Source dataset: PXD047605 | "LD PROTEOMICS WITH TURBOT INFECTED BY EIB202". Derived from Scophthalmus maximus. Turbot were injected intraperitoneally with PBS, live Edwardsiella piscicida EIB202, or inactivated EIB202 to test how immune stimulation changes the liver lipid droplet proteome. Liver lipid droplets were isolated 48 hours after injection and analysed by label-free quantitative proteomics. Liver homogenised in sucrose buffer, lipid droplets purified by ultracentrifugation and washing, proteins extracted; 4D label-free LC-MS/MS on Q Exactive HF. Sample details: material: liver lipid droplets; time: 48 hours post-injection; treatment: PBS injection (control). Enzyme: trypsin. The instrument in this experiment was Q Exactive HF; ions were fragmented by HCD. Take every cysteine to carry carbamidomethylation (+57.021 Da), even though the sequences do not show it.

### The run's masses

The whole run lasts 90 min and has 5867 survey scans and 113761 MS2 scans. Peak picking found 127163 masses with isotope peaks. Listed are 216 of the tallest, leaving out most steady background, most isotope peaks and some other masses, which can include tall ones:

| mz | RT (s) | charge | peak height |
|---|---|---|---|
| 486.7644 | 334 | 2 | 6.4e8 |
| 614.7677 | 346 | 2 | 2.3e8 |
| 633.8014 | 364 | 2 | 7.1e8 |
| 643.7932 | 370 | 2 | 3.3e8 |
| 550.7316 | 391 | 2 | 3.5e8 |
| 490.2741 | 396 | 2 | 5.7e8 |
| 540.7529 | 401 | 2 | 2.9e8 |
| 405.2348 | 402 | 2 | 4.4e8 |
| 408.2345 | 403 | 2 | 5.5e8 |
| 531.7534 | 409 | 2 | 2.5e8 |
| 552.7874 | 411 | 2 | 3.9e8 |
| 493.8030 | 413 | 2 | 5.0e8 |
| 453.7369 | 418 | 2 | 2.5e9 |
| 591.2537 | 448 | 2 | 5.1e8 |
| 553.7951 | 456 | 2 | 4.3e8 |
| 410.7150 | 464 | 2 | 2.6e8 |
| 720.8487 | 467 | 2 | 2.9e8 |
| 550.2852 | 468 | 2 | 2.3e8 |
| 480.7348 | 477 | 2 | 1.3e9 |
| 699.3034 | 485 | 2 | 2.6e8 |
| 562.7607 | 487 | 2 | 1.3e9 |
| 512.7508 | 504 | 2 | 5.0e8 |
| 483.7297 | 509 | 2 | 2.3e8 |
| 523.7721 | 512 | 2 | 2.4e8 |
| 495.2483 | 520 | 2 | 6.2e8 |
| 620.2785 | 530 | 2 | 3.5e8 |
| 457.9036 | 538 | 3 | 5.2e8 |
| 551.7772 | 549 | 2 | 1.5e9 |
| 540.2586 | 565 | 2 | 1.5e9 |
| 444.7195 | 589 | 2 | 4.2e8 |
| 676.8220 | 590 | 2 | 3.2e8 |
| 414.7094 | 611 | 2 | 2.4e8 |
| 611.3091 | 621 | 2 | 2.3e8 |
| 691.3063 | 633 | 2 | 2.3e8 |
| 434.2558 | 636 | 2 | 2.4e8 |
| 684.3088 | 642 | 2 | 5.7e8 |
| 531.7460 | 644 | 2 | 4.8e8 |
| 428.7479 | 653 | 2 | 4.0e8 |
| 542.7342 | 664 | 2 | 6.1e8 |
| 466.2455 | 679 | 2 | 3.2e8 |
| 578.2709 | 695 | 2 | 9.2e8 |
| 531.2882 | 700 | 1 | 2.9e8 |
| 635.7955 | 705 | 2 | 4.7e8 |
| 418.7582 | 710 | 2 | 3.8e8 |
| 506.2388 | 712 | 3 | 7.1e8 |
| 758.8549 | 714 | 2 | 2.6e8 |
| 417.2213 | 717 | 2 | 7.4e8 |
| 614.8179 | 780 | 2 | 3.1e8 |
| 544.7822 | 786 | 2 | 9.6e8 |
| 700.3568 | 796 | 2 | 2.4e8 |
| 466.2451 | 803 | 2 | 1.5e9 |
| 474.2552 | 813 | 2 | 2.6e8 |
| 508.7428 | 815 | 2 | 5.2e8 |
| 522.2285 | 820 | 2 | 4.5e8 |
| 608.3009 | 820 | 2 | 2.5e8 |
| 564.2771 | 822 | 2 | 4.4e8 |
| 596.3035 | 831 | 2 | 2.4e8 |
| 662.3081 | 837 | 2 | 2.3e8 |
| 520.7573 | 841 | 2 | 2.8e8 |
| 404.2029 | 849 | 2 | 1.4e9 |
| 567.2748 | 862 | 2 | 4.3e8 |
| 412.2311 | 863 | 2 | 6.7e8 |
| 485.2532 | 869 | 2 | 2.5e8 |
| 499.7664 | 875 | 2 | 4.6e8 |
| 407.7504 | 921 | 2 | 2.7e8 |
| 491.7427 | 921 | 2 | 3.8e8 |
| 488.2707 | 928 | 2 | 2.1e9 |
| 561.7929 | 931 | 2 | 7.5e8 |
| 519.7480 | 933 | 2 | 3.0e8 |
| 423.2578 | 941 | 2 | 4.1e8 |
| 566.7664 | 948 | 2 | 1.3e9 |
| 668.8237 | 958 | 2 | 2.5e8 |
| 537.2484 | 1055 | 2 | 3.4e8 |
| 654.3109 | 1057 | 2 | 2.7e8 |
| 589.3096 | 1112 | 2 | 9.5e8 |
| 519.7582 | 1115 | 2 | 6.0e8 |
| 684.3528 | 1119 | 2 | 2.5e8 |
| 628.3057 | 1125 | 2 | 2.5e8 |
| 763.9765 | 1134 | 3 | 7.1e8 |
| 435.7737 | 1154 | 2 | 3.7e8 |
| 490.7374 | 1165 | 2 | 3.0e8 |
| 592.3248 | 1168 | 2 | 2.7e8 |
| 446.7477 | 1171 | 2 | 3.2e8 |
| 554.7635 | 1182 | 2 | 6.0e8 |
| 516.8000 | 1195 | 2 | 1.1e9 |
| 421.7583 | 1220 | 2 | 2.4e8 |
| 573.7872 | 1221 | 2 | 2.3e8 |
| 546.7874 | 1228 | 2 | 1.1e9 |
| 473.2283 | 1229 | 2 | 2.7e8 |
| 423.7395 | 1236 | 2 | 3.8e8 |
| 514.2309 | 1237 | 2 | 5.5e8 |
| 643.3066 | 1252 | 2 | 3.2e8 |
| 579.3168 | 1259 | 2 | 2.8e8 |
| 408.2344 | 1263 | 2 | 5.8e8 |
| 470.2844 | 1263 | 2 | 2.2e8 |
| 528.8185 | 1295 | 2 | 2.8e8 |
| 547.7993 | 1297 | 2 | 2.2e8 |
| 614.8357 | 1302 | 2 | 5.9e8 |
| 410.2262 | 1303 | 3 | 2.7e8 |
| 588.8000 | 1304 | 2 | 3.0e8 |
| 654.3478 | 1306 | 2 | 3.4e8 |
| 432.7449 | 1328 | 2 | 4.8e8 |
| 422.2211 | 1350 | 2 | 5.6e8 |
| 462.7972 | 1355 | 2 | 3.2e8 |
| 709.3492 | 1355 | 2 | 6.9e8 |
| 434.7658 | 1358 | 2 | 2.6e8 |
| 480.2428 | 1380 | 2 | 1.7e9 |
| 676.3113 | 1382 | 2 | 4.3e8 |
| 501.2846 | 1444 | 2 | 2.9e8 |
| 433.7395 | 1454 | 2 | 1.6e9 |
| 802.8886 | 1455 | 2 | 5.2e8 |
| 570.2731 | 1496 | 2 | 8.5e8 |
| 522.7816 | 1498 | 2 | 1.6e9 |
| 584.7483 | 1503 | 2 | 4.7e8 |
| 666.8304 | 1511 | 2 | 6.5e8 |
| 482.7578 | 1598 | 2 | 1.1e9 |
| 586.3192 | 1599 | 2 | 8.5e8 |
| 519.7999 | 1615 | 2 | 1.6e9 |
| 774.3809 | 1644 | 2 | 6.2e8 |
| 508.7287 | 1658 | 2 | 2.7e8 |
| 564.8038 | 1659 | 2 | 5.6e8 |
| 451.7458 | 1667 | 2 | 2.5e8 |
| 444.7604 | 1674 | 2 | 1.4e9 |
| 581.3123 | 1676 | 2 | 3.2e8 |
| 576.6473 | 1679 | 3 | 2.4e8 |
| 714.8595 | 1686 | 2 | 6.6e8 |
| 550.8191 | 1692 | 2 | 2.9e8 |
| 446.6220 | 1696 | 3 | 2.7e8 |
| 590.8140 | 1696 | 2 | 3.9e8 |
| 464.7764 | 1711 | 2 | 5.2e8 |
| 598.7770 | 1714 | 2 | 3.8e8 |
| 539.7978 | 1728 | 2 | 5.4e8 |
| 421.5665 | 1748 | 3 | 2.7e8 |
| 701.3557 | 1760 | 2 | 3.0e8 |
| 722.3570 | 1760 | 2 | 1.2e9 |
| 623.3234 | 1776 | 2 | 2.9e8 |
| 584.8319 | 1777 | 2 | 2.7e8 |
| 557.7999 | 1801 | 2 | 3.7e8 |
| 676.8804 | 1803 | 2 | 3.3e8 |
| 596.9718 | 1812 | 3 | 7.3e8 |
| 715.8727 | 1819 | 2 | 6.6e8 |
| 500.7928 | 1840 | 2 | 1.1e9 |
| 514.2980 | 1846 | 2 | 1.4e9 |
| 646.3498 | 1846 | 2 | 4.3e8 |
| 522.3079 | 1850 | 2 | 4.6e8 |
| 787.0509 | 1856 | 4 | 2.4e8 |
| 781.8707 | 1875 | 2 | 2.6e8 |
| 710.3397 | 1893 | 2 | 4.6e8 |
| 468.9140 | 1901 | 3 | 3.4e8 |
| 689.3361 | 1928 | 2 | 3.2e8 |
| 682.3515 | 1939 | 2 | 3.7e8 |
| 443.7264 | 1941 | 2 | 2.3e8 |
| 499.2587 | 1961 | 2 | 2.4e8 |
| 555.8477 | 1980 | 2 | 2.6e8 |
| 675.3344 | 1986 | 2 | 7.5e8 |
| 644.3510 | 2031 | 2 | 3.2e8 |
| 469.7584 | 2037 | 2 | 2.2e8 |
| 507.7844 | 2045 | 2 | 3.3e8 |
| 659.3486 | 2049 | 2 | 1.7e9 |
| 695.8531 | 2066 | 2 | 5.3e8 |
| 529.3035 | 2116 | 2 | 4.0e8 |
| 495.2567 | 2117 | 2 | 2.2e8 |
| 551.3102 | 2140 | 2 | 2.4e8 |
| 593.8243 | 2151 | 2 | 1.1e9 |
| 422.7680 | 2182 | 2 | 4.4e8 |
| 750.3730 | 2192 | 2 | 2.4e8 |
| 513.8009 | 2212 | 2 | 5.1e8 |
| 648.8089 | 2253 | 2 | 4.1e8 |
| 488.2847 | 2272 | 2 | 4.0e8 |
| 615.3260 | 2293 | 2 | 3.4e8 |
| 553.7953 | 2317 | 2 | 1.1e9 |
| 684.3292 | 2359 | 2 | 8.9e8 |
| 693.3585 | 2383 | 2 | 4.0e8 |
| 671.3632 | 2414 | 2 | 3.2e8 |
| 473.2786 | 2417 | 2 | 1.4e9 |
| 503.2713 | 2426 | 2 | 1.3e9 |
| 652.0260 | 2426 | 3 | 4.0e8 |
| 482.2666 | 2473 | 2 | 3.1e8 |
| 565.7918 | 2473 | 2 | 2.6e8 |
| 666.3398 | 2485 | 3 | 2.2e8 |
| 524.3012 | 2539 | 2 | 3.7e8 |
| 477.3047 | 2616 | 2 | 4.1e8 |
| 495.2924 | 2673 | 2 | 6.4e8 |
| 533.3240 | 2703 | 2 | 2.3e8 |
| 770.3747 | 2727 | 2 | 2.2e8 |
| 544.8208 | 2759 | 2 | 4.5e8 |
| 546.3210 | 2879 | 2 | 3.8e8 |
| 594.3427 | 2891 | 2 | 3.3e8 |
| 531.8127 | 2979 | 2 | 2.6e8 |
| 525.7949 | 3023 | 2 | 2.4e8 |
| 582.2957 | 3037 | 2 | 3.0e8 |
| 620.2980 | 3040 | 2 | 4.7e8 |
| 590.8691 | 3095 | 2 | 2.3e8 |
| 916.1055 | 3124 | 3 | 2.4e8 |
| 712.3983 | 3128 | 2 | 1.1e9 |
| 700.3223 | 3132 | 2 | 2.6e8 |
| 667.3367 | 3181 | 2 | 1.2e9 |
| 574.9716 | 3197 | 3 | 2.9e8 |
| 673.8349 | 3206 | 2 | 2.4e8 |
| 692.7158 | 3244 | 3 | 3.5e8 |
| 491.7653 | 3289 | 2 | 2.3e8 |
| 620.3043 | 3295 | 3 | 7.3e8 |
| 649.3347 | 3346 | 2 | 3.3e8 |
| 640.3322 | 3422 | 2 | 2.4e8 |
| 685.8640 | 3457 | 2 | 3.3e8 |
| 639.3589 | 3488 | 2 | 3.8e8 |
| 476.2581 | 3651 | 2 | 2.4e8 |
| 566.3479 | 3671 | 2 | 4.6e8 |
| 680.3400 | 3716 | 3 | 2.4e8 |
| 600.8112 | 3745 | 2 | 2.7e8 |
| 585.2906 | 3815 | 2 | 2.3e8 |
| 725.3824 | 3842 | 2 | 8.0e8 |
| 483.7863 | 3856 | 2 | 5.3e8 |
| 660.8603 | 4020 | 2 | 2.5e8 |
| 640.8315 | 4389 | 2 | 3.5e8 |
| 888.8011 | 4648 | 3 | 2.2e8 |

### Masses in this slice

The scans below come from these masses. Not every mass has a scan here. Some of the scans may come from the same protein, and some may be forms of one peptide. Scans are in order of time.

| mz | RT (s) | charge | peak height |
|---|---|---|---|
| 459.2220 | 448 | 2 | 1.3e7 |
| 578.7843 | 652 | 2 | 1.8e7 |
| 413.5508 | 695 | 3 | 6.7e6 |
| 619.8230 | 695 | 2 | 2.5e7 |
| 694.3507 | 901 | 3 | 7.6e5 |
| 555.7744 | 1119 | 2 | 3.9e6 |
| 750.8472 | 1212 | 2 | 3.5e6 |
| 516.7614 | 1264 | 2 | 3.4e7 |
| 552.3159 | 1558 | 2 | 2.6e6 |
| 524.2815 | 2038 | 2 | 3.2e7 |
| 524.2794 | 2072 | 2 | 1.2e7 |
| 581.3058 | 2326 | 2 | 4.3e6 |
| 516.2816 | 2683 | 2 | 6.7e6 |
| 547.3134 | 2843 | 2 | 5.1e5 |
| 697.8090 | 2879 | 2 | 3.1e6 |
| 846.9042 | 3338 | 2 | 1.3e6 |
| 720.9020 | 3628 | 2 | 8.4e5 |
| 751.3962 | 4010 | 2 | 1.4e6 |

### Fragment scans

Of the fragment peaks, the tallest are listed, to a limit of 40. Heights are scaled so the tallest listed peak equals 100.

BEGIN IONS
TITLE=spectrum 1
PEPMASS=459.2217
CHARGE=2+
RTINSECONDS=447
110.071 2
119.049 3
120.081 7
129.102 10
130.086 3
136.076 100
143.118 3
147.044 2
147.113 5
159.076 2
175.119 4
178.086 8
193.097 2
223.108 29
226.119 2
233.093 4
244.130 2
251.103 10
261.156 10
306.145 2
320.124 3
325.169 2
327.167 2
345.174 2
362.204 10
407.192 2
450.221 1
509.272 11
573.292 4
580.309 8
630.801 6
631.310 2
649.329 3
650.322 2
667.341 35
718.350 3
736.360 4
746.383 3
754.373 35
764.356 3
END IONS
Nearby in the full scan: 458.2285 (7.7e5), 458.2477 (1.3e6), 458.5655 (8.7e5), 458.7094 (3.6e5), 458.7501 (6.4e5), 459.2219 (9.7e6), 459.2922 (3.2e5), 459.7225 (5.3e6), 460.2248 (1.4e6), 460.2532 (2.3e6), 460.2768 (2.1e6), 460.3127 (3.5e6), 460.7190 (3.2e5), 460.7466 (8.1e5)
Annotation:
y1 +K: 147.113
y2 +N: 261.156
y3 +T: 362.204
y4 +F: 509.272
y5 +A: 580.309
y6 +S: 667.341
y7 +S: 754.373
b2 +YS: 251.103
y1-H2O: 129.102
y1-NH3: 130.086
y2-NH3: 244.130
y3-NH3: 345.174
y6-H2O: 649.329
y6-H2O++: 325.169
y7-H2O: 736.360
b2-H2O: 233.093
b3-H2O: 320.124
a2: 223.108
parent-H2O++: 450.221
int(SA): 159.076
int(SAF): 306.145
int(SAFT): 407.192
imm F: 120.081
imm Y: 136.076
Top candidate: YSSAFTNK (almost certain, 99%)
From: Dolichyl-diphosphooligosaccharide--protein glycosyltransferase subunit MAGT1 (LOC118319002, A0A8D2ZX46)

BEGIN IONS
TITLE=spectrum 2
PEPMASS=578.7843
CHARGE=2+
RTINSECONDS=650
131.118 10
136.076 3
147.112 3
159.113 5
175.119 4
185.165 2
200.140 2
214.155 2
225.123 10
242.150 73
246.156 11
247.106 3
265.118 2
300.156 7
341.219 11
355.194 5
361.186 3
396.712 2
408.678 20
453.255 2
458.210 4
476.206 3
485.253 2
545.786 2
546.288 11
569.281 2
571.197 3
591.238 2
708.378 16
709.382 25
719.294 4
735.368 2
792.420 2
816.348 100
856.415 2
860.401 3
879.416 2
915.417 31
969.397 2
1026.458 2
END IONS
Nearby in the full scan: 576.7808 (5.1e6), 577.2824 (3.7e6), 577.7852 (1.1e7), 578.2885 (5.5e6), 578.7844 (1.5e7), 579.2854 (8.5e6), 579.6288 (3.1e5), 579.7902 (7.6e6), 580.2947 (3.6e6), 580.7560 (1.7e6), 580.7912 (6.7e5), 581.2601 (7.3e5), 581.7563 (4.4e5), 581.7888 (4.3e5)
Annotation:
y1 +R: 175.119
y2 +A: 246.156
y3 +D: 361.186
y4 +D: 476.206
y5 +D: 591.238
y6 +Q: 719.294
y7 +P: 816.348
y7++: 408.678
y8 +V: 915.417
y8++: 458.210
b2 +IQ: 242.150
b3 +V: 341.219
y9-NH3: 1026.458
b2-NH3: 225.123
a2: 214.155
int(PQDDD): 571.197
Top candidate: IQVPQDDDAR (almost certain, 99%)
From: Staphylococcal nuclease domain-containing protein (SMAX5B_007822, A0A2U9B2D5)

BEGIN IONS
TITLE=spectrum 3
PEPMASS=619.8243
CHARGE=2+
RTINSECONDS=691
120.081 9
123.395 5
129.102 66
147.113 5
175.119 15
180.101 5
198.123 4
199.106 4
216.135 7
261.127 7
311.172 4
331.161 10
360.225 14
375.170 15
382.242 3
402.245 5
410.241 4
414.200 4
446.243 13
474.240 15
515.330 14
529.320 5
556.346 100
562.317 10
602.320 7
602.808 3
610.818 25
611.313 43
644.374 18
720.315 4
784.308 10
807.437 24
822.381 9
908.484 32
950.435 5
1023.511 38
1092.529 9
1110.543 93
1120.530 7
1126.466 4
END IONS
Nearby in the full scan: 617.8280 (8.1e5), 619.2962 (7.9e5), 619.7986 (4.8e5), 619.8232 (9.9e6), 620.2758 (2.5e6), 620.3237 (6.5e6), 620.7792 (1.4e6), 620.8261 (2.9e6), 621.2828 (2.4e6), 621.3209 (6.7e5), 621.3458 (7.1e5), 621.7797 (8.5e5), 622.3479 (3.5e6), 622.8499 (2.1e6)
Annotation:
y1 +R: 175.119
y3 +QV: 402.245
y4 +L: 515.330
y5 +E: 644.374
y6 +Y: 807.437
y7 +T: 908.484
y8 +D: 1023.511
y9 +S: 1110.543
b2 +KS: 216.135
b3 +D: 331.161
y9-H2O: 1092.529
b2-H2O: 198.123
b2-NH3: 199.106
b4-H2O: 414.200
parent-H2O++: 610.818
parent-NH3++: 611.313
Top candidate: KSDTYELQVR (almost certain, 99%)
From: Dolichyl-diphosphooligosaccharide--protein glycosyltransferase subunit MAGT1 (LOC118319002, A0A8D2ZX46)

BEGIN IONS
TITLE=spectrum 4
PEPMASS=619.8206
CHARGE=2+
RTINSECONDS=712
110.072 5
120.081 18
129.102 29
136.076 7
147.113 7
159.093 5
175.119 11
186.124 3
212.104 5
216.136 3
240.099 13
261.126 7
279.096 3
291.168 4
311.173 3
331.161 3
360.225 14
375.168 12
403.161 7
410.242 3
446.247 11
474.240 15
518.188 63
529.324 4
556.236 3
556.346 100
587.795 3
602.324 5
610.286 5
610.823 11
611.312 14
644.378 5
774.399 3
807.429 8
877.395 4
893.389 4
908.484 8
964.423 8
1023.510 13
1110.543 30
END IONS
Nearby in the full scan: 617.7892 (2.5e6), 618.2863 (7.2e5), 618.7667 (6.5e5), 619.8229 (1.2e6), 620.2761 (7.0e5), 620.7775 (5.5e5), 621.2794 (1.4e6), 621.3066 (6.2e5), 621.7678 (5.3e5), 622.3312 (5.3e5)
Same precursor as scan 3 and at about the same time. Recurring here: that scan's b2, b3, y1, y5, y6, y7, y8 and y9.
Annotation:
y1 +R: 175.119
y5: 644.378
y6 +Y: 807.429
y7 +T: 908.484
y8 +D: 1023.510
y9 +S: 1110.543
b2 +KS: 216.136
b3 +D: 331.161
parent-H2O++: 610.823
parent-NH3++: 611.312
imm Y: 136.076
Top candidate: KSDTYELQVR (almost certain, 99%)
From: Dolichyl-diphosphooligosaccharide--protein glycosyltransferase subunit MAGT1 (LOC118319002, A0A8D2ZX46)

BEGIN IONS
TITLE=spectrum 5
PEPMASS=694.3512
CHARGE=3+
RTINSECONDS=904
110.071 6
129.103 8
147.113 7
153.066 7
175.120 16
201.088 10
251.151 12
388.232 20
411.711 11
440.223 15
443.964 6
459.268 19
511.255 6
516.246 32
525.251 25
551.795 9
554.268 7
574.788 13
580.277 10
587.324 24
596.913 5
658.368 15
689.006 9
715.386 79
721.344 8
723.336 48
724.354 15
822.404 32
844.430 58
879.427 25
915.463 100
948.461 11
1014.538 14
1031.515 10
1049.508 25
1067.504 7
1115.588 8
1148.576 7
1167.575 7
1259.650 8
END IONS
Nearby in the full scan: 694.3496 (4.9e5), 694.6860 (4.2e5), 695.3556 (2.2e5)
Annotation:
y1 +R: 175.120
y4 +GGV: 388.232
y5 +A: 459.268
y6 +Q: 587.324
y7 +A: 658.368
y8 +G: 715.386
y9 +E: 844.430
y10 +A: 915.463
y11 +V: 1014.538
y12 +T: 1115.588
y14 +GS: 1259.650
b2 +LH: 251.151
b8: 723.336
b9 +V: 822.404
b9++: 411.711
b10 +G: 879.427
b10++: 440.223
b12 +ST: 1067.504
b11-H2O: 948.461
b12-H2O: 1049.508
b12-H2O++: 525.251
b13-H2O: 1148.576
b13-H2O++: 574.788
int(EA): 201.088
imm H: 110.071
Top candidate: LHEASGGAVGSTVAEGAQAGGVR (almost certain, 99%)
From: Putative SHC-transforming protein 2 (SMAX5B_022546, A0A2U9C340)

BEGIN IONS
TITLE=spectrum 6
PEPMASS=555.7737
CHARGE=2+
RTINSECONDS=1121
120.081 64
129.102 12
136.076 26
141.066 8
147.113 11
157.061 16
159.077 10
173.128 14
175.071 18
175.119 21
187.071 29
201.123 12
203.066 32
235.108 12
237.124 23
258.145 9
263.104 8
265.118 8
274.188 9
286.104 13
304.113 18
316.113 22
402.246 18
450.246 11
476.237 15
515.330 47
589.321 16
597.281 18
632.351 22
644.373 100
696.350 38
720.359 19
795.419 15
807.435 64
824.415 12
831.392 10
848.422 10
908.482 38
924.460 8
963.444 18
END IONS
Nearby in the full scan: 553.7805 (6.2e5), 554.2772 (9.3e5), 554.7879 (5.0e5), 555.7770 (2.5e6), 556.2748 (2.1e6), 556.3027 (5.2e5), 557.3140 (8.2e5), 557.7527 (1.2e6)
Compared with scan 4, this peptide measures about 128.09 Da lighter. Recurring here: that scan's y1, y5, y6 and y7. Moved by the same mass: scan 4's b3 to 203.066 (b2 here).
Annotation:
y1 +R: 175.119
y2 +V: 274.188
y3 +Q: 402.246
y4 +L: 515.330
y5 +E: 644.373
y6 +Y: 807.435
y7 +T: 908.482
b2 +SD: 203.066
b3 +T: 304.113
b3-H2O: 286.104
a2: 175.071
int(TY-CO): 237.124
int(TY): 265.118
imm Y: 136.076
Top candidate: SDTYELQVR (almost certain, 99%)
From: Dolichyl-diphosphooligosaccharide--protein glycosyltransferase subunit MAGT1 (LOC118319002, A0A8D2ZX46)
Another precursor seems to contribute: FDQMLAEEK (2+), giving y1 147.113, b2 263.104, y4 476.237, y5 589.321, y6 720.359, y7 848.422, y8 963.444

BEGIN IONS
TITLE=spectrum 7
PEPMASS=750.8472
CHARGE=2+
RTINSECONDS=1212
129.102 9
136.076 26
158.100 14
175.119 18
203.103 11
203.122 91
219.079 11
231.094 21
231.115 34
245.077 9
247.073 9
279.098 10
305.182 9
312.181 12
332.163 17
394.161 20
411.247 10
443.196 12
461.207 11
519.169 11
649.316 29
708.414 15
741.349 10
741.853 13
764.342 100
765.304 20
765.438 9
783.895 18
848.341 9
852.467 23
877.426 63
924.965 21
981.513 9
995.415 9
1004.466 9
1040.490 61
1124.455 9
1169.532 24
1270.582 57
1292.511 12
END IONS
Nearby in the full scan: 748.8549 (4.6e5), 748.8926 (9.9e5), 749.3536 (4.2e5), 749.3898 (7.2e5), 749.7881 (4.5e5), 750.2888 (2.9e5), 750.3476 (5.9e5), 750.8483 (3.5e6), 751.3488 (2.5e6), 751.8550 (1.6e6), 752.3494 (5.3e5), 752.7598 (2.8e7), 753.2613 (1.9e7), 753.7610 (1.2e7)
Annotation:
y3 +SAK: 305.182
y6 +SQE: 649.316
y7 +N[Deamidated]: 764.342
y8 +L: 877.426
y9 +Y: 1040.490
y10 +E: 1169.532
y11 +T: 1270.582
b2 +MV: 231.115
b3 +T: 332.163
b4 +E: 461.207
y1-H2O: 129.102
b4-H2O: 443.196
a2: 203.122
int(TEY): 394.161
imm Y: 136.076
Top candidate: MVTEYLN[Deamidated]SQESAK (almost certain, 99%)
From: Staphylococcal nuclease domain-containing protein (SMAX5B_007822, A0A2U9B2D5)

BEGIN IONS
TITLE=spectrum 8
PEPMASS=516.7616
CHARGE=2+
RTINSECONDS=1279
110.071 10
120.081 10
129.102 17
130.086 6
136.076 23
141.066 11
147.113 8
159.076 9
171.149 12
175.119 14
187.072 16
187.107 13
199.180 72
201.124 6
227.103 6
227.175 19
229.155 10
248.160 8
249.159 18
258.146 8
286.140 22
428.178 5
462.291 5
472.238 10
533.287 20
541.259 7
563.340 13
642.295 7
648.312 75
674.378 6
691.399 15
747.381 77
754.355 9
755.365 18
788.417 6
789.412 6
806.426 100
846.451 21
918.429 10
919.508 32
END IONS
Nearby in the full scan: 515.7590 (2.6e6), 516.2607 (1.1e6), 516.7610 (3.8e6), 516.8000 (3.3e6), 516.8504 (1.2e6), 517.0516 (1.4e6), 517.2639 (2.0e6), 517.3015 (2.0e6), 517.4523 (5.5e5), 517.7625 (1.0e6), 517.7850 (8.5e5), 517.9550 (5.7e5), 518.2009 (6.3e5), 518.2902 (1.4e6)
Annotation:
y1 +R: 175.119
y4 +CVV: 533.287
y5 +D: 648.312
y6 +V: 747.381
y7 +V: 846.451
b2 +AD: 187.072
b3 +V: 286.140
y8-H2O++: 472.238
a2: 159.076
a3: 258.146
Top candidate: ADVVDCVVR (almost certain, 99%)
From: Staphylococcal nuclease domain-containing protein (SMAX5B_007822, A0A2U9B2D5)
Another precursor seems to contribute: LLDQTTLTK (2+), giving y1 147.113, b2 227.175, y2 248.160, y4 462.291, y5 563.340, y6 691.399, y7 806.426, y8 919.508

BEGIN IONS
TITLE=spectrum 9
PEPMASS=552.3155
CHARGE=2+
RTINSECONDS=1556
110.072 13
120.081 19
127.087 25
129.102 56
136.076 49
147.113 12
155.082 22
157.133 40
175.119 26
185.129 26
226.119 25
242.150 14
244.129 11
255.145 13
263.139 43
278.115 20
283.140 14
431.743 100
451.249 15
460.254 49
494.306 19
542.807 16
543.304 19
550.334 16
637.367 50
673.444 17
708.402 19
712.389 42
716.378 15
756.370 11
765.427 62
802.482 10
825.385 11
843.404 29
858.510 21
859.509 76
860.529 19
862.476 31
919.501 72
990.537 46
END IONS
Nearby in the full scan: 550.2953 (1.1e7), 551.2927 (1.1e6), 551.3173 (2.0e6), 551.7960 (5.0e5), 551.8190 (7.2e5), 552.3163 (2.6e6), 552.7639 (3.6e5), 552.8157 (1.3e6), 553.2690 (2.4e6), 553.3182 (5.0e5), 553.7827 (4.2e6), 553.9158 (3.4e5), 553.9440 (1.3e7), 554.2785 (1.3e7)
Annotation:
y1 +R: 175.119
y4 +YIV: 550.334
y5 +S: 637.367
y6 +A: 708.402
y7 +G: 765.427
y8 +P: 862.476
y8++: 431.743
y9 +G: 919.501
y9++: 460.254
y10 +A: 990.537
b2 +IA: 185.129
b3 +G: 242.150
y9-H2O++: 451.249
a2: 157.133
parent-H2O++: 543.304
int(GP-CO): 127.087
int(GP): 155.082
int(AGP): 226.119
int(AGPG): 283.140
imm Y: 136.076
Top candidate: IAGPGASYIVR (almost certain, 99%)
From: Putative SHC-transforming protein 2 (SMAX5B_022546, A0A2U9C340)

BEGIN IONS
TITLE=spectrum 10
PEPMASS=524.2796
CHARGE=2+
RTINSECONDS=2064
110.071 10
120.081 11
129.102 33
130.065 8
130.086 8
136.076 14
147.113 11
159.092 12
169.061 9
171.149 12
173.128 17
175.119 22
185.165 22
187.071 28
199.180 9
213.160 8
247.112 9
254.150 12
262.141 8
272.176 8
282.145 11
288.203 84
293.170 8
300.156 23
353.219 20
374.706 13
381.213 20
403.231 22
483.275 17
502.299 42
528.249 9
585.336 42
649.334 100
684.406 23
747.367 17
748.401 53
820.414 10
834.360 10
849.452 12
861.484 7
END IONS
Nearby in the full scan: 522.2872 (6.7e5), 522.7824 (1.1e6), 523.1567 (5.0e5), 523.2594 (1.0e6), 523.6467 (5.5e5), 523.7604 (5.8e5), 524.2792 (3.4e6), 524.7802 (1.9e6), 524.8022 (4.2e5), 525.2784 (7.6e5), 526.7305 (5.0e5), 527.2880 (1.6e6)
Annotation:
y1 +R: 175.119
y2 +I: 288.203
y3 +D: 403.231
y4 +V: 502.299
y5 +M[Oxidation]: 649.334
y6 +V: 748.401
y6++: 374.706
y7 +L: 861.484
b2 +EG: 187.071
b3 +L: 300.156
y5-CH4SO: 585.336
y6-CH4SO: 684.406
b2-H2O: 169.061
b3-H2O: 282.145
b4-H2O: 381.213
b5-H2O: 528.249
int(LV-CO): 185.165
int(LV): 213.160
int(VM[Oxidation]): 247.112
Top candidate: EGLVM[Oxidation]VDIR (almost certain, 99%)
From: Staphylococcal nuclease domain-containing protein (SMAX5B_007822, A0A2U9B2D5)

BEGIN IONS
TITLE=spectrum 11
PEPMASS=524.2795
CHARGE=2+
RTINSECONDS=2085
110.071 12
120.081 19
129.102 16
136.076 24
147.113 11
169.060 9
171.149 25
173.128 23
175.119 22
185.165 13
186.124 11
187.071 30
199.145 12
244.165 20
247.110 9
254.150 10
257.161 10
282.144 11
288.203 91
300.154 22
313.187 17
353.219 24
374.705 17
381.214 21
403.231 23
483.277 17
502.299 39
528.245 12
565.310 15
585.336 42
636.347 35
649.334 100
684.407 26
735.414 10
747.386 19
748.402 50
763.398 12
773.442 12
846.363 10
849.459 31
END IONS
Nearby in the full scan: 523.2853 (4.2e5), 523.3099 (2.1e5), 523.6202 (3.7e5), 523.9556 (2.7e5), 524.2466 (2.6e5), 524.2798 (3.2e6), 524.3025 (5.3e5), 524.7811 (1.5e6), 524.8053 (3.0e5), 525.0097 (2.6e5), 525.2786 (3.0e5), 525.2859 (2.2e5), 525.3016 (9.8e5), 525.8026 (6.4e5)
Same precursor as scan 10 and at about the same time. The peaks in common include scan 10's b3, y1, y2, y3, y4, y5, y6 and y6++.
Annotation:
y1 +R: 175.119
y2 +I: 288.203
y3 +D: 403.231
y4 +V: 502.299
y5 +M[Oxidation]: 649.334
y6 +V: 748.402
y6++: 374.705
b2 +EG: 187.071
b3 +L: 300.154
y5-CH4SO: 585.336
y6-CH4SO: 684.407
b2-H2O: 169.060
b3-H2O: 282.144
b4-H2O: 381.214
b5-H2O: 528.245
int(VM[Oxidation]): 247.110
Top candidate: EGLVM[Oxidation]VDIR (almost certain, 99%)
From: Staphylococcal nuclease domain-containing protein (SMAX5B_007822, A0A2U9B2D5)

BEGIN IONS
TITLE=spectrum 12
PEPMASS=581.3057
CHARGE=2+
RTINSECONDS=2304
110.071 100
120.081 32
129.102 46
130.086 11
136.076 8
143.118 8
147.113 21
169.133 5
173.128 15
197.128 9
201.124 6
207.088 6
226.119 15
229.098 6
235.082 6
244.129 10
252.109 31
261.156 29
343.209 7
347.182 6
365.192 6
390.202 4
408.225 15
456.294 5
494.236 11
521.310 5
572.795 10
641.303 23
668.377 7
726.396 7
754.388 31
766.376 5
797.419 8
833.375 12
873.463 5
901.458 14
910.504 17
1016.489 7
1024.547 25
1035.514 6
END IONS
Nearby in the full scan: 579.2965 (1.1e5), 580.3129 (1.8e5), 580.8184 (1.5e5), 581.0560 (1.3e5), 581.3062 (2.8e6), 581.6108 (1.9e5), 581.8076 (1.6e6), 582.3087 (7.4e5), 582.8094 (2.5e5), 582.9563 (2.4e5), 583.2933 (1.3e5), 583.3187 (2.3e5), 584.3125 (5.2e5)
Annotation:
y1 +K: 147.113
y2 +N: 261.156
y3 +F: 408.225
y4 +L: 521.310
y5 +F: 668.377
y6 +E: 797.419
y7 +L: 910.504
y8 +N: 1024.547
b2 +HN: 252.109
b3 +L: 365.192
b4 +E: 494.236
b5 +F: 641.303
b6 +L: 754.388
b7 +F: 901.458
y1-H2O: 129.102
y1-NH3: 130.086
y2-NH3: 244.129
b2-NH3: 235.082
b3-H2O: 347.182
a6: 726.396
a7: 873.463
parent-NH3++: 572.795
int(LEF): 390.202
imm H: 110.071
imm F: 120.081
Top candidate: HNLEFLFNK (almost certain, 99%)
From: Dolichyl-diphosphooligosaccharide--protein glycosyltransferase subunit MAGT1 (LOC118319002, A0A8D2ZX46)

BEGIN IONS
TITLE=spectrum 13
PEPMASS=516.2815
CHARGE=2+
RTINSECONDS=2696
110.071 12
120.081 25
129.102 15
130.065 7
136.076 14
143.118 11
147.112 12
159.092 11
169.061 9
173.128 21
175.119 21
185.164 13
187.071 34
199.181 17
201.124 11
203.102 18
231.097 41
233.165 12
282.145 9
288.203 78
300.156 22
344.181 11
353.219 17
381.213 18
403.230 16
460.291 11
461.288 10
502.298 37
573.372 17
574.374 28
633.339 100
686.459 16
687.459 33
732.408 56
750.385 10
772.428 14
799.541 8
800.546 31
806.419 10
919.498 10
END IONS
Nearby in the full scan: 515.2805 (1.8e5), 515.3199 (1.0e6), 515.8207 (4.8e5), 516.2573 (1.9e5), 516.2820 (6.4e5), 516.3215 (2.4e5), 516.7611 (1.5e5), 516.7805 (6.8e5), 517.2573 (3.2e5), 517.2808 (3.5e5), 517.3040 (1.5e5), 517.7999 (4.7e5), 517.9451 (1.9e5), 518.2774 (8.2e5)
Relative to scan 11, the neutral mass is about 16.00 Da lighter. Recurring here: scan 11's b2, b3, y1, y2, y3 and y4. Moved by the same mass: scan 11's y5 to 633.339, y6 to 732.408.
Annotation:
y1 +R: 175.119
y2 +I: 288.203
y3 +D: 403.230
y4 +V: 502.298
y5 +M: 633.339
y6 +V: 732.408
b2 +EG: 187.071
b3 +L: 300.156
b2-H2O: 169.061
b3-H2O: 282.145
b4-H2O: 381.213
Top candidate: EGLVMVDIR (almost certain, 99%)
From: Staphylococcal nuclease domain-containing protein (SMAX5B_007822, A0A2U9B2D5)
Another precursor seems to contribute: TEIIILATR (2+), giving b2 231.097, b3 344.181, y4 460.291, y5 573.372, y6 686.459, y7 799.541

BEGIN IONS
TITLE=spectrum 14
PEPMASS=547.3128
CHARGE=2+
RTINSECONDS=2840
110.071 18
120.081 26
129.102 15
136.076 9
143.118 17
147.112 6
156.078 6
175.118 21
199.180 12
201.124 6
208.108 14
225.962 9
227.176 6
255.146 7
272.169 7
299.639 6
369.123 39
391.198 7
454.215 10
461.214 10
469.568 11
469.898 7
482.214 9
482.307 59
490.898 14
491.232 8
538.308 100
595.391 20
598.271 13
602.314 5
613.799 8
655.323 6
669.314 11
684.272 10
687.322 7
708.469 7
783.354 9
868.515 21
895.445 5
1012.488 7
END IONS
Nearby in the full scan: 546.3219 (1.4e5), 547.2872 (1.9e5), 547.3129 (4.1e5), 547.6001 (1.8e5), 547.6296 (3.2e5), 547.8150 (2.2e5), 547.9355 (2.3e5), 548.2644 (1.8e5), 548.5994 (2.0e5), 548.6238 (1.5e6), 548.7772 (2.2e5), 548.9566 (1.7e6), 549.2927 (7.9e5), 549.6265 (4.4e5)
Annotation:
y1 +R: 175.118
y2 +P: 272.169
y4 +PL: 482.307
y5 +L: 595.391
y6 +L: 708.469
y7 +C: 868.515
y2-NH3: 255.146
b2-H2O: 208.108
b3-NH3: 369.123
b4-NH3: 482.214
parent-H2O++: 538.308
int(LL-CO): 199.180
int(LL): 227.176
Top candidate: QPCLLPLPR (highly likely, 95%)
From: Putative atrial natriuretic peptide-converting enzyme (SMAX5B_004482, A0A2U9B074)

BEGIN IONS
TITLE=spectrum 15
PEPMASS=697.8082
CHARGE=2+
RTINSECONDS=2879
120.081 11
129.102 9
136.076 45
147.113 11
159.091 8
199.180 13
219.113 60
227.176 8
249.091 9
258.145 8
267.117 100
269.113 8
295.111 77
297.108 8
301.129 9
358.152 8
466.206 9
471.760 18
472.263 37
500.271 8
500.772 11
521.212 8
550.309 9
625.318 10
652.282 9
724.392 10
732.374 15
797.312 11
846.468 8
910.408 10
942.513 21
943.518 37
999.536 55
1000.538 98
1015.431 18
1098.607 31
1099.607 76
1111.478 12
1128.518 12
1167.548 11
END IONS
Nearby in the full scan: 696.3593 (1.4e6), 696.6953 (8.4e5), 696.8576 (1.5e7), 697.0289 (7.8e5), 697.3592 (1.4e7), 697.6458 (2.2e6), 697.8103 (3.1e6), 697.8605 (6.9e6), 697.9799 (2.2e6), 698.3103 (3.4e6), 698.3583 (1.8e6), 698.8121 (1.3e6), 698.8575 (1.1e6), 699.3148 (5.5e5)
Annotation:
b2 +YH: 301.129
b3 +G: 358.152
b4 +Y: 521.212
b8: 1015.431
b9 +L: 1128.518
y2-H2O: 249.091
y10-CH4SO: 1167.548
imm F: 120.081
imm Y: 136.076
Top candidate: YHGYPYSFLM[Oxidation]T (highly likely, 90%)
From: Dolichyl-diphosphooligosaccharide--protein glycosyltransferase subunit MAGT1 (LOC118319002, A0A8D2ZX46)

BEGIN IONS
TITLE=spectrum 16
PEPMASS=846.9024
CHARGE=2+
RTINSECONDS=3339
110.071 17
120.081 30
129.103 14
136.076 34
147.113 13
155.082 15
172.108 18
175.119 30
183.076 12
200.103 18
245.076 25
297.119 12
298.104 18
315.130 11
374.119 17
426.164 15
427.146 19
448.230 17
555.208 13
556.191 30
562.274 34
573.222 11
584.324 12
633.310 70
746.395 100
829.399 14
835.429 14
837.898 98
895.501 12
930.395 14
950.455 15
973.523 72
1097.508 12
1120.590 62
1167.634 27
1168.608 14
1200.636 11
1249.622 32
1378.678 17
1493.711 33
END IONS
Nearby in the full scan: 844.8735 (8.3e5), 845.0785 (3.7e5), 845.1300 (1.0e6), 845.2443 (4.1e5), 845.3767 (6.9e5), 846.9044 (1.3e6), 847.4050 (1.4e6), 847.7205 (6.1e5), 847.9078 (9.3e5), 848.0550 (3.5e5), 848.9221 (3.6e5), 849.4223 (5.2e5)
Annotation:
y1 +R: 175.119
y3 +SW: 448.230
y4 +N: 562.274
y5 +A: 633.310
y6 +L: 746.395
y8 +QV: 973.523
y9 +F: 1120.590
y10 +E: 1249.622
y11 +E: 1378.678
y12 +D: 1493.711
b2 +QA: 200.103
b3 +D: 315.130
b5 +EE: 573.222
b2-NH3: 183.076
b3-H2O: 297.119
b3-NH3: 298.104
b4-H2O: 426.164
b4-NH3: 427.146
b5-H2O: 555.208
b5-NH3: 556.191
a2: 172.108
parent-H2O++: 837.898
int(DE): 245.076
int(DEE): 374.119
imm F: 120.081
Top candidate: QADEEFQVLANSWR (almost certain, 99%)
From: Dolichyl-diphosphooligosaccharide--protein glycosyltransferase subunit MAGT1 (LOC118319002, A0A8D2ZX46)

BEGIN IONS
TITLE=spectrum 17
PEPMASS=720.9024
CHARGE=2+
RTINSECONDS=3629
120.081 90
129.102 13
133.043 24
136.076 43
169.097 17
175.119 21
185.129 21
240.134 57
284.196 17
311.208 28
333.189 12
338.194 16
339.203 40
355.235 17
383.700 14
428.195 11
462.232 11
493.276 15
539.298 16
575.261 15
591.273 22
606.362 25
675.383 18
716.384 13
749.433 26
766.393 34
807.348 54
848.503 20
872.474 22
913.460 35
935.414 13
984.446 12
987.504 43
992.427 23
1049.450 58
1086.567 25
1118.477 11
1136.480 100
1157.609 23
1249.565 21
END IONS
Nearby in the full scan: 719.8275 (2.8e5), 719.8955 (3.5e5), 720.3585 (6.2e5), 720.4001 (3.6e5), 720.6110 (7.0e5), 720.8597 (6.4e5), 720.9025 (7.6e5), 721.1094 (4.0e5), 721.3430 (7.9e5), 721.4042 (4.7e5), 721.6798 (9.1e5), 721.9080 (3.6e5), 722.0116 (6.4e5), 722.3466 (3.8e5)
Annotation:
y1 +R: 175.119
y6: 716.384
y8 +GV: 872.474
y9 +D: 987.504
y10 +V: 1086.567
y11 +A: 1157.609
b2 +LA: 185.129
b3 +V: 284.196
b4 +A: 355.235
Top candidate: LAVAVDGVNALWGR (almost certain, 99%)
From: Glucosylceramidase (F2P81_001968, A0A6A4TKT4)

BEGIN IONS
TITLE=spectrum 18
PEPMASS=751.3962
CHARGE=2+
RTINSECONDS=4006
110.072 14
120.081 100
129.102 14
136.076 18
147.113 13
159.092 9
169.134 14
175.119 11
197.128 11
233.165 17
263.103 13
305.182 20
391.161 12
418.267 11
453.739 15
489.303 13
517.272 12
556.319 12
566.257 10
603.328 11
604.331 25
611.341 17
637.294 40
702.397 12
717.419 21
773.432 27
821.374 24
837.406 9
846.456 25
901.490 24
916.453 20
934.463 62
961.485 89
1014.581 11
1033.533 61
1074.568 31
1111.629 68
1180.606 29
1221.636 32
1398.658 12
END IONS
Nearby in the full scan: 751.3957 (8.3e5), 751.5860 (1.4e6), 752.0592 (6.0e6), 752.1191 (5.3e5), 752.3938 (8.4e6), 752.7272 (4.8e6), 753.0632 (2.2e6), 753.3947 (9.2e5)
Annotation:
y1 +R: 175.119
y4 +EWL: 603.328
y5 +V: 702.397
y6 +A: 773.432
y7 +Q: 901.490
y8 +L: 1014.581
y9 +P: 1111.629
y9++: 556.319
b2 +FD: 263.103
b3 +Q: 391.161
y10-H2O++: 611.341
imm F: 120.081
imm W: 159.092
Top candidate: FDQPLQAVEWLR (almost certain, 99%)
From: Glucosylceramidase (F2P81_001968, A0A6A4TKT4)
Another precursor seems to contribute: VAEEHAPSIVFIDEIDAIGTK (3+), giving y1 147.113, y3 305.182, y4 418.267, y5 489.303, b5 566.257, y6 604.331, b6 637.294, y7 717.419, y8 846.456, b9 934.463, y9 961.485, b10 1033.533, y10 1074.568, b11 1180.606, y11 1221.636

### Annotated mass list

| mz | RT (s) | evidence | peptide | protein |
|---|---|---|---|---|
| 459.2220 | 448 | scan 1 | YSSAFTNK | Dolichyl-diphosphooligosaccharide--protein glycosyltransferase subunit MAGT1 (A0A8D2ZX46) |
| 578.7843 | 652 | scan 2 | IQVPQDDDAR | Staphylococcal nuclease domain-containing protein (A0A2U9B2D5) |
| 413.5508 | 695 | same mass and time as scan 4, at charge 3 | KSDTYELQVR | Dolichyl-diphosphooligosaccharide--protein glycosyltransferase subunit MAGT1 (A0A8D2ZX46) |
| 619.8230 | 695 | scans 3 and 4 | KSDTYELQVR | Dolichyl-diphosphooligosaccharide--protein glycosyltransferase subunit MAGT1 (A0A8D2ZX46) |
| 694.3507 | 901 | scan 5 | LHEASGGAVGSTVAEGAQAGGVR | Putative SHC-transforming protein 2 (A0A2U9C340) |
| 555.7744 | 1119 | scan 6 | SDTYELQVR | Dolichyl-diphosphooligosaccharide--protein glycosyltransferase subunit MAGT1 (A0A8D2ZX46) |
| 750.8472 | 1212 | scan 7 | MVTEYLN[Deamidated]SQESAK | Staphylococcal nuclease domain-containing protein (A0A2U9B2D5) |
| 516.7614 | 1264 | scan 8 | ADVVDCVVR | Staphylococcal nuclease domain-containing protein (A0A2U9B2D5) |
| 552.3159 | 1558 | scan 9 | IAGPGASYIVR | Putative SHC-transforming protein 2 (A0A2U9C340) |
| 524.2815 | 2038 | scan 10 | EGLVM[Oxidation]VDIR | Staphylococcal nuclease domain-containing protein (A0A2U9B2D5) |
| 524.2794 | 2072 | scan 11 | EGLVM[Oxidation]VDIR | Staphylococcal nuclease domain-containing protein (A0A2U9B2D5) |
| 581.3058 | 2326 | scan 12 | HNLEFLFNK | Dolichyl-diphosphooligosaccharide--protein glycosyltransferase subunit MAGT1 (A0A8D2ZX46) |
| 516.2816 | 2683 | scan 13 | EGLVMVDIR | Staphylococcal nuclease domain-containing protein (A0A2U9B2D5) |
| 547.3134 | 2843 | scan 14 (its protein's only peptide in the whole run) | QPCLLPLPR | Putative atrial natriuretic peptide-converting enzyme (A0A2U9B074) (rests on one peptide) |
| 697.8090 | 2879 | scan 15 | YHGYPYSFLM[Oxidation]T | Dolichyl-diphosphooligosaccharide--protein glycosyltransferase subunit MAGT1 (A0A8D2ZX46) |
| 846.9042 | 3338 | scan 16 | QADEEFQVLANSWR | Dolichyl-diphosphooligosaccharide--protein glycosyltransferase subunit MAGT1 (A0A8D2ZX46) |
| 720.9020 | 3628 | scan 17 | LAVAVDGVNALWGR | Glucosylceramidase (A0A6A4TKT4) |
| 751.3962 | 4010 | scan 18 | FDQPLQAVEWLR | Glucosylceramidase (A0A6A4TKT4) |

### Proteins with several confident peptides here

- Scans 1, 3, 4, 6, 12, 15 and 16: 6 peptides of Dolichyl-diphosphooligosaccharide--protein glycosyltransferase subunit MAGT1 (LOC118319002, A0A8D2ZX46). These scans cover residues 98-119, 156-165, 214-222 and 331-341 of its 341 residues.
- Scans 2, 7, 8, 10, 11 and 13: 4 peptides of Staphylococcal nuclease domain-containing protein (SMAX5B_007822, A0A2U9B2D5). These scans cover residues 802-820, 859-867 and 875-887 of its 911 residues.
- Scans 5 and 9: 2 peptides of Putative SHC-transforming protein 2 (SMAX5B_022546, A0A2U9C340). These scans cover residues 245-255 and 577-599 of its 722 residues.
- Scans 17 and 18: 2 peptides of Glucosylceramidase (F2P81_001968, A0A6A4TKT4). These scans cover residues 194-205 and 276-289 of its 873 residues.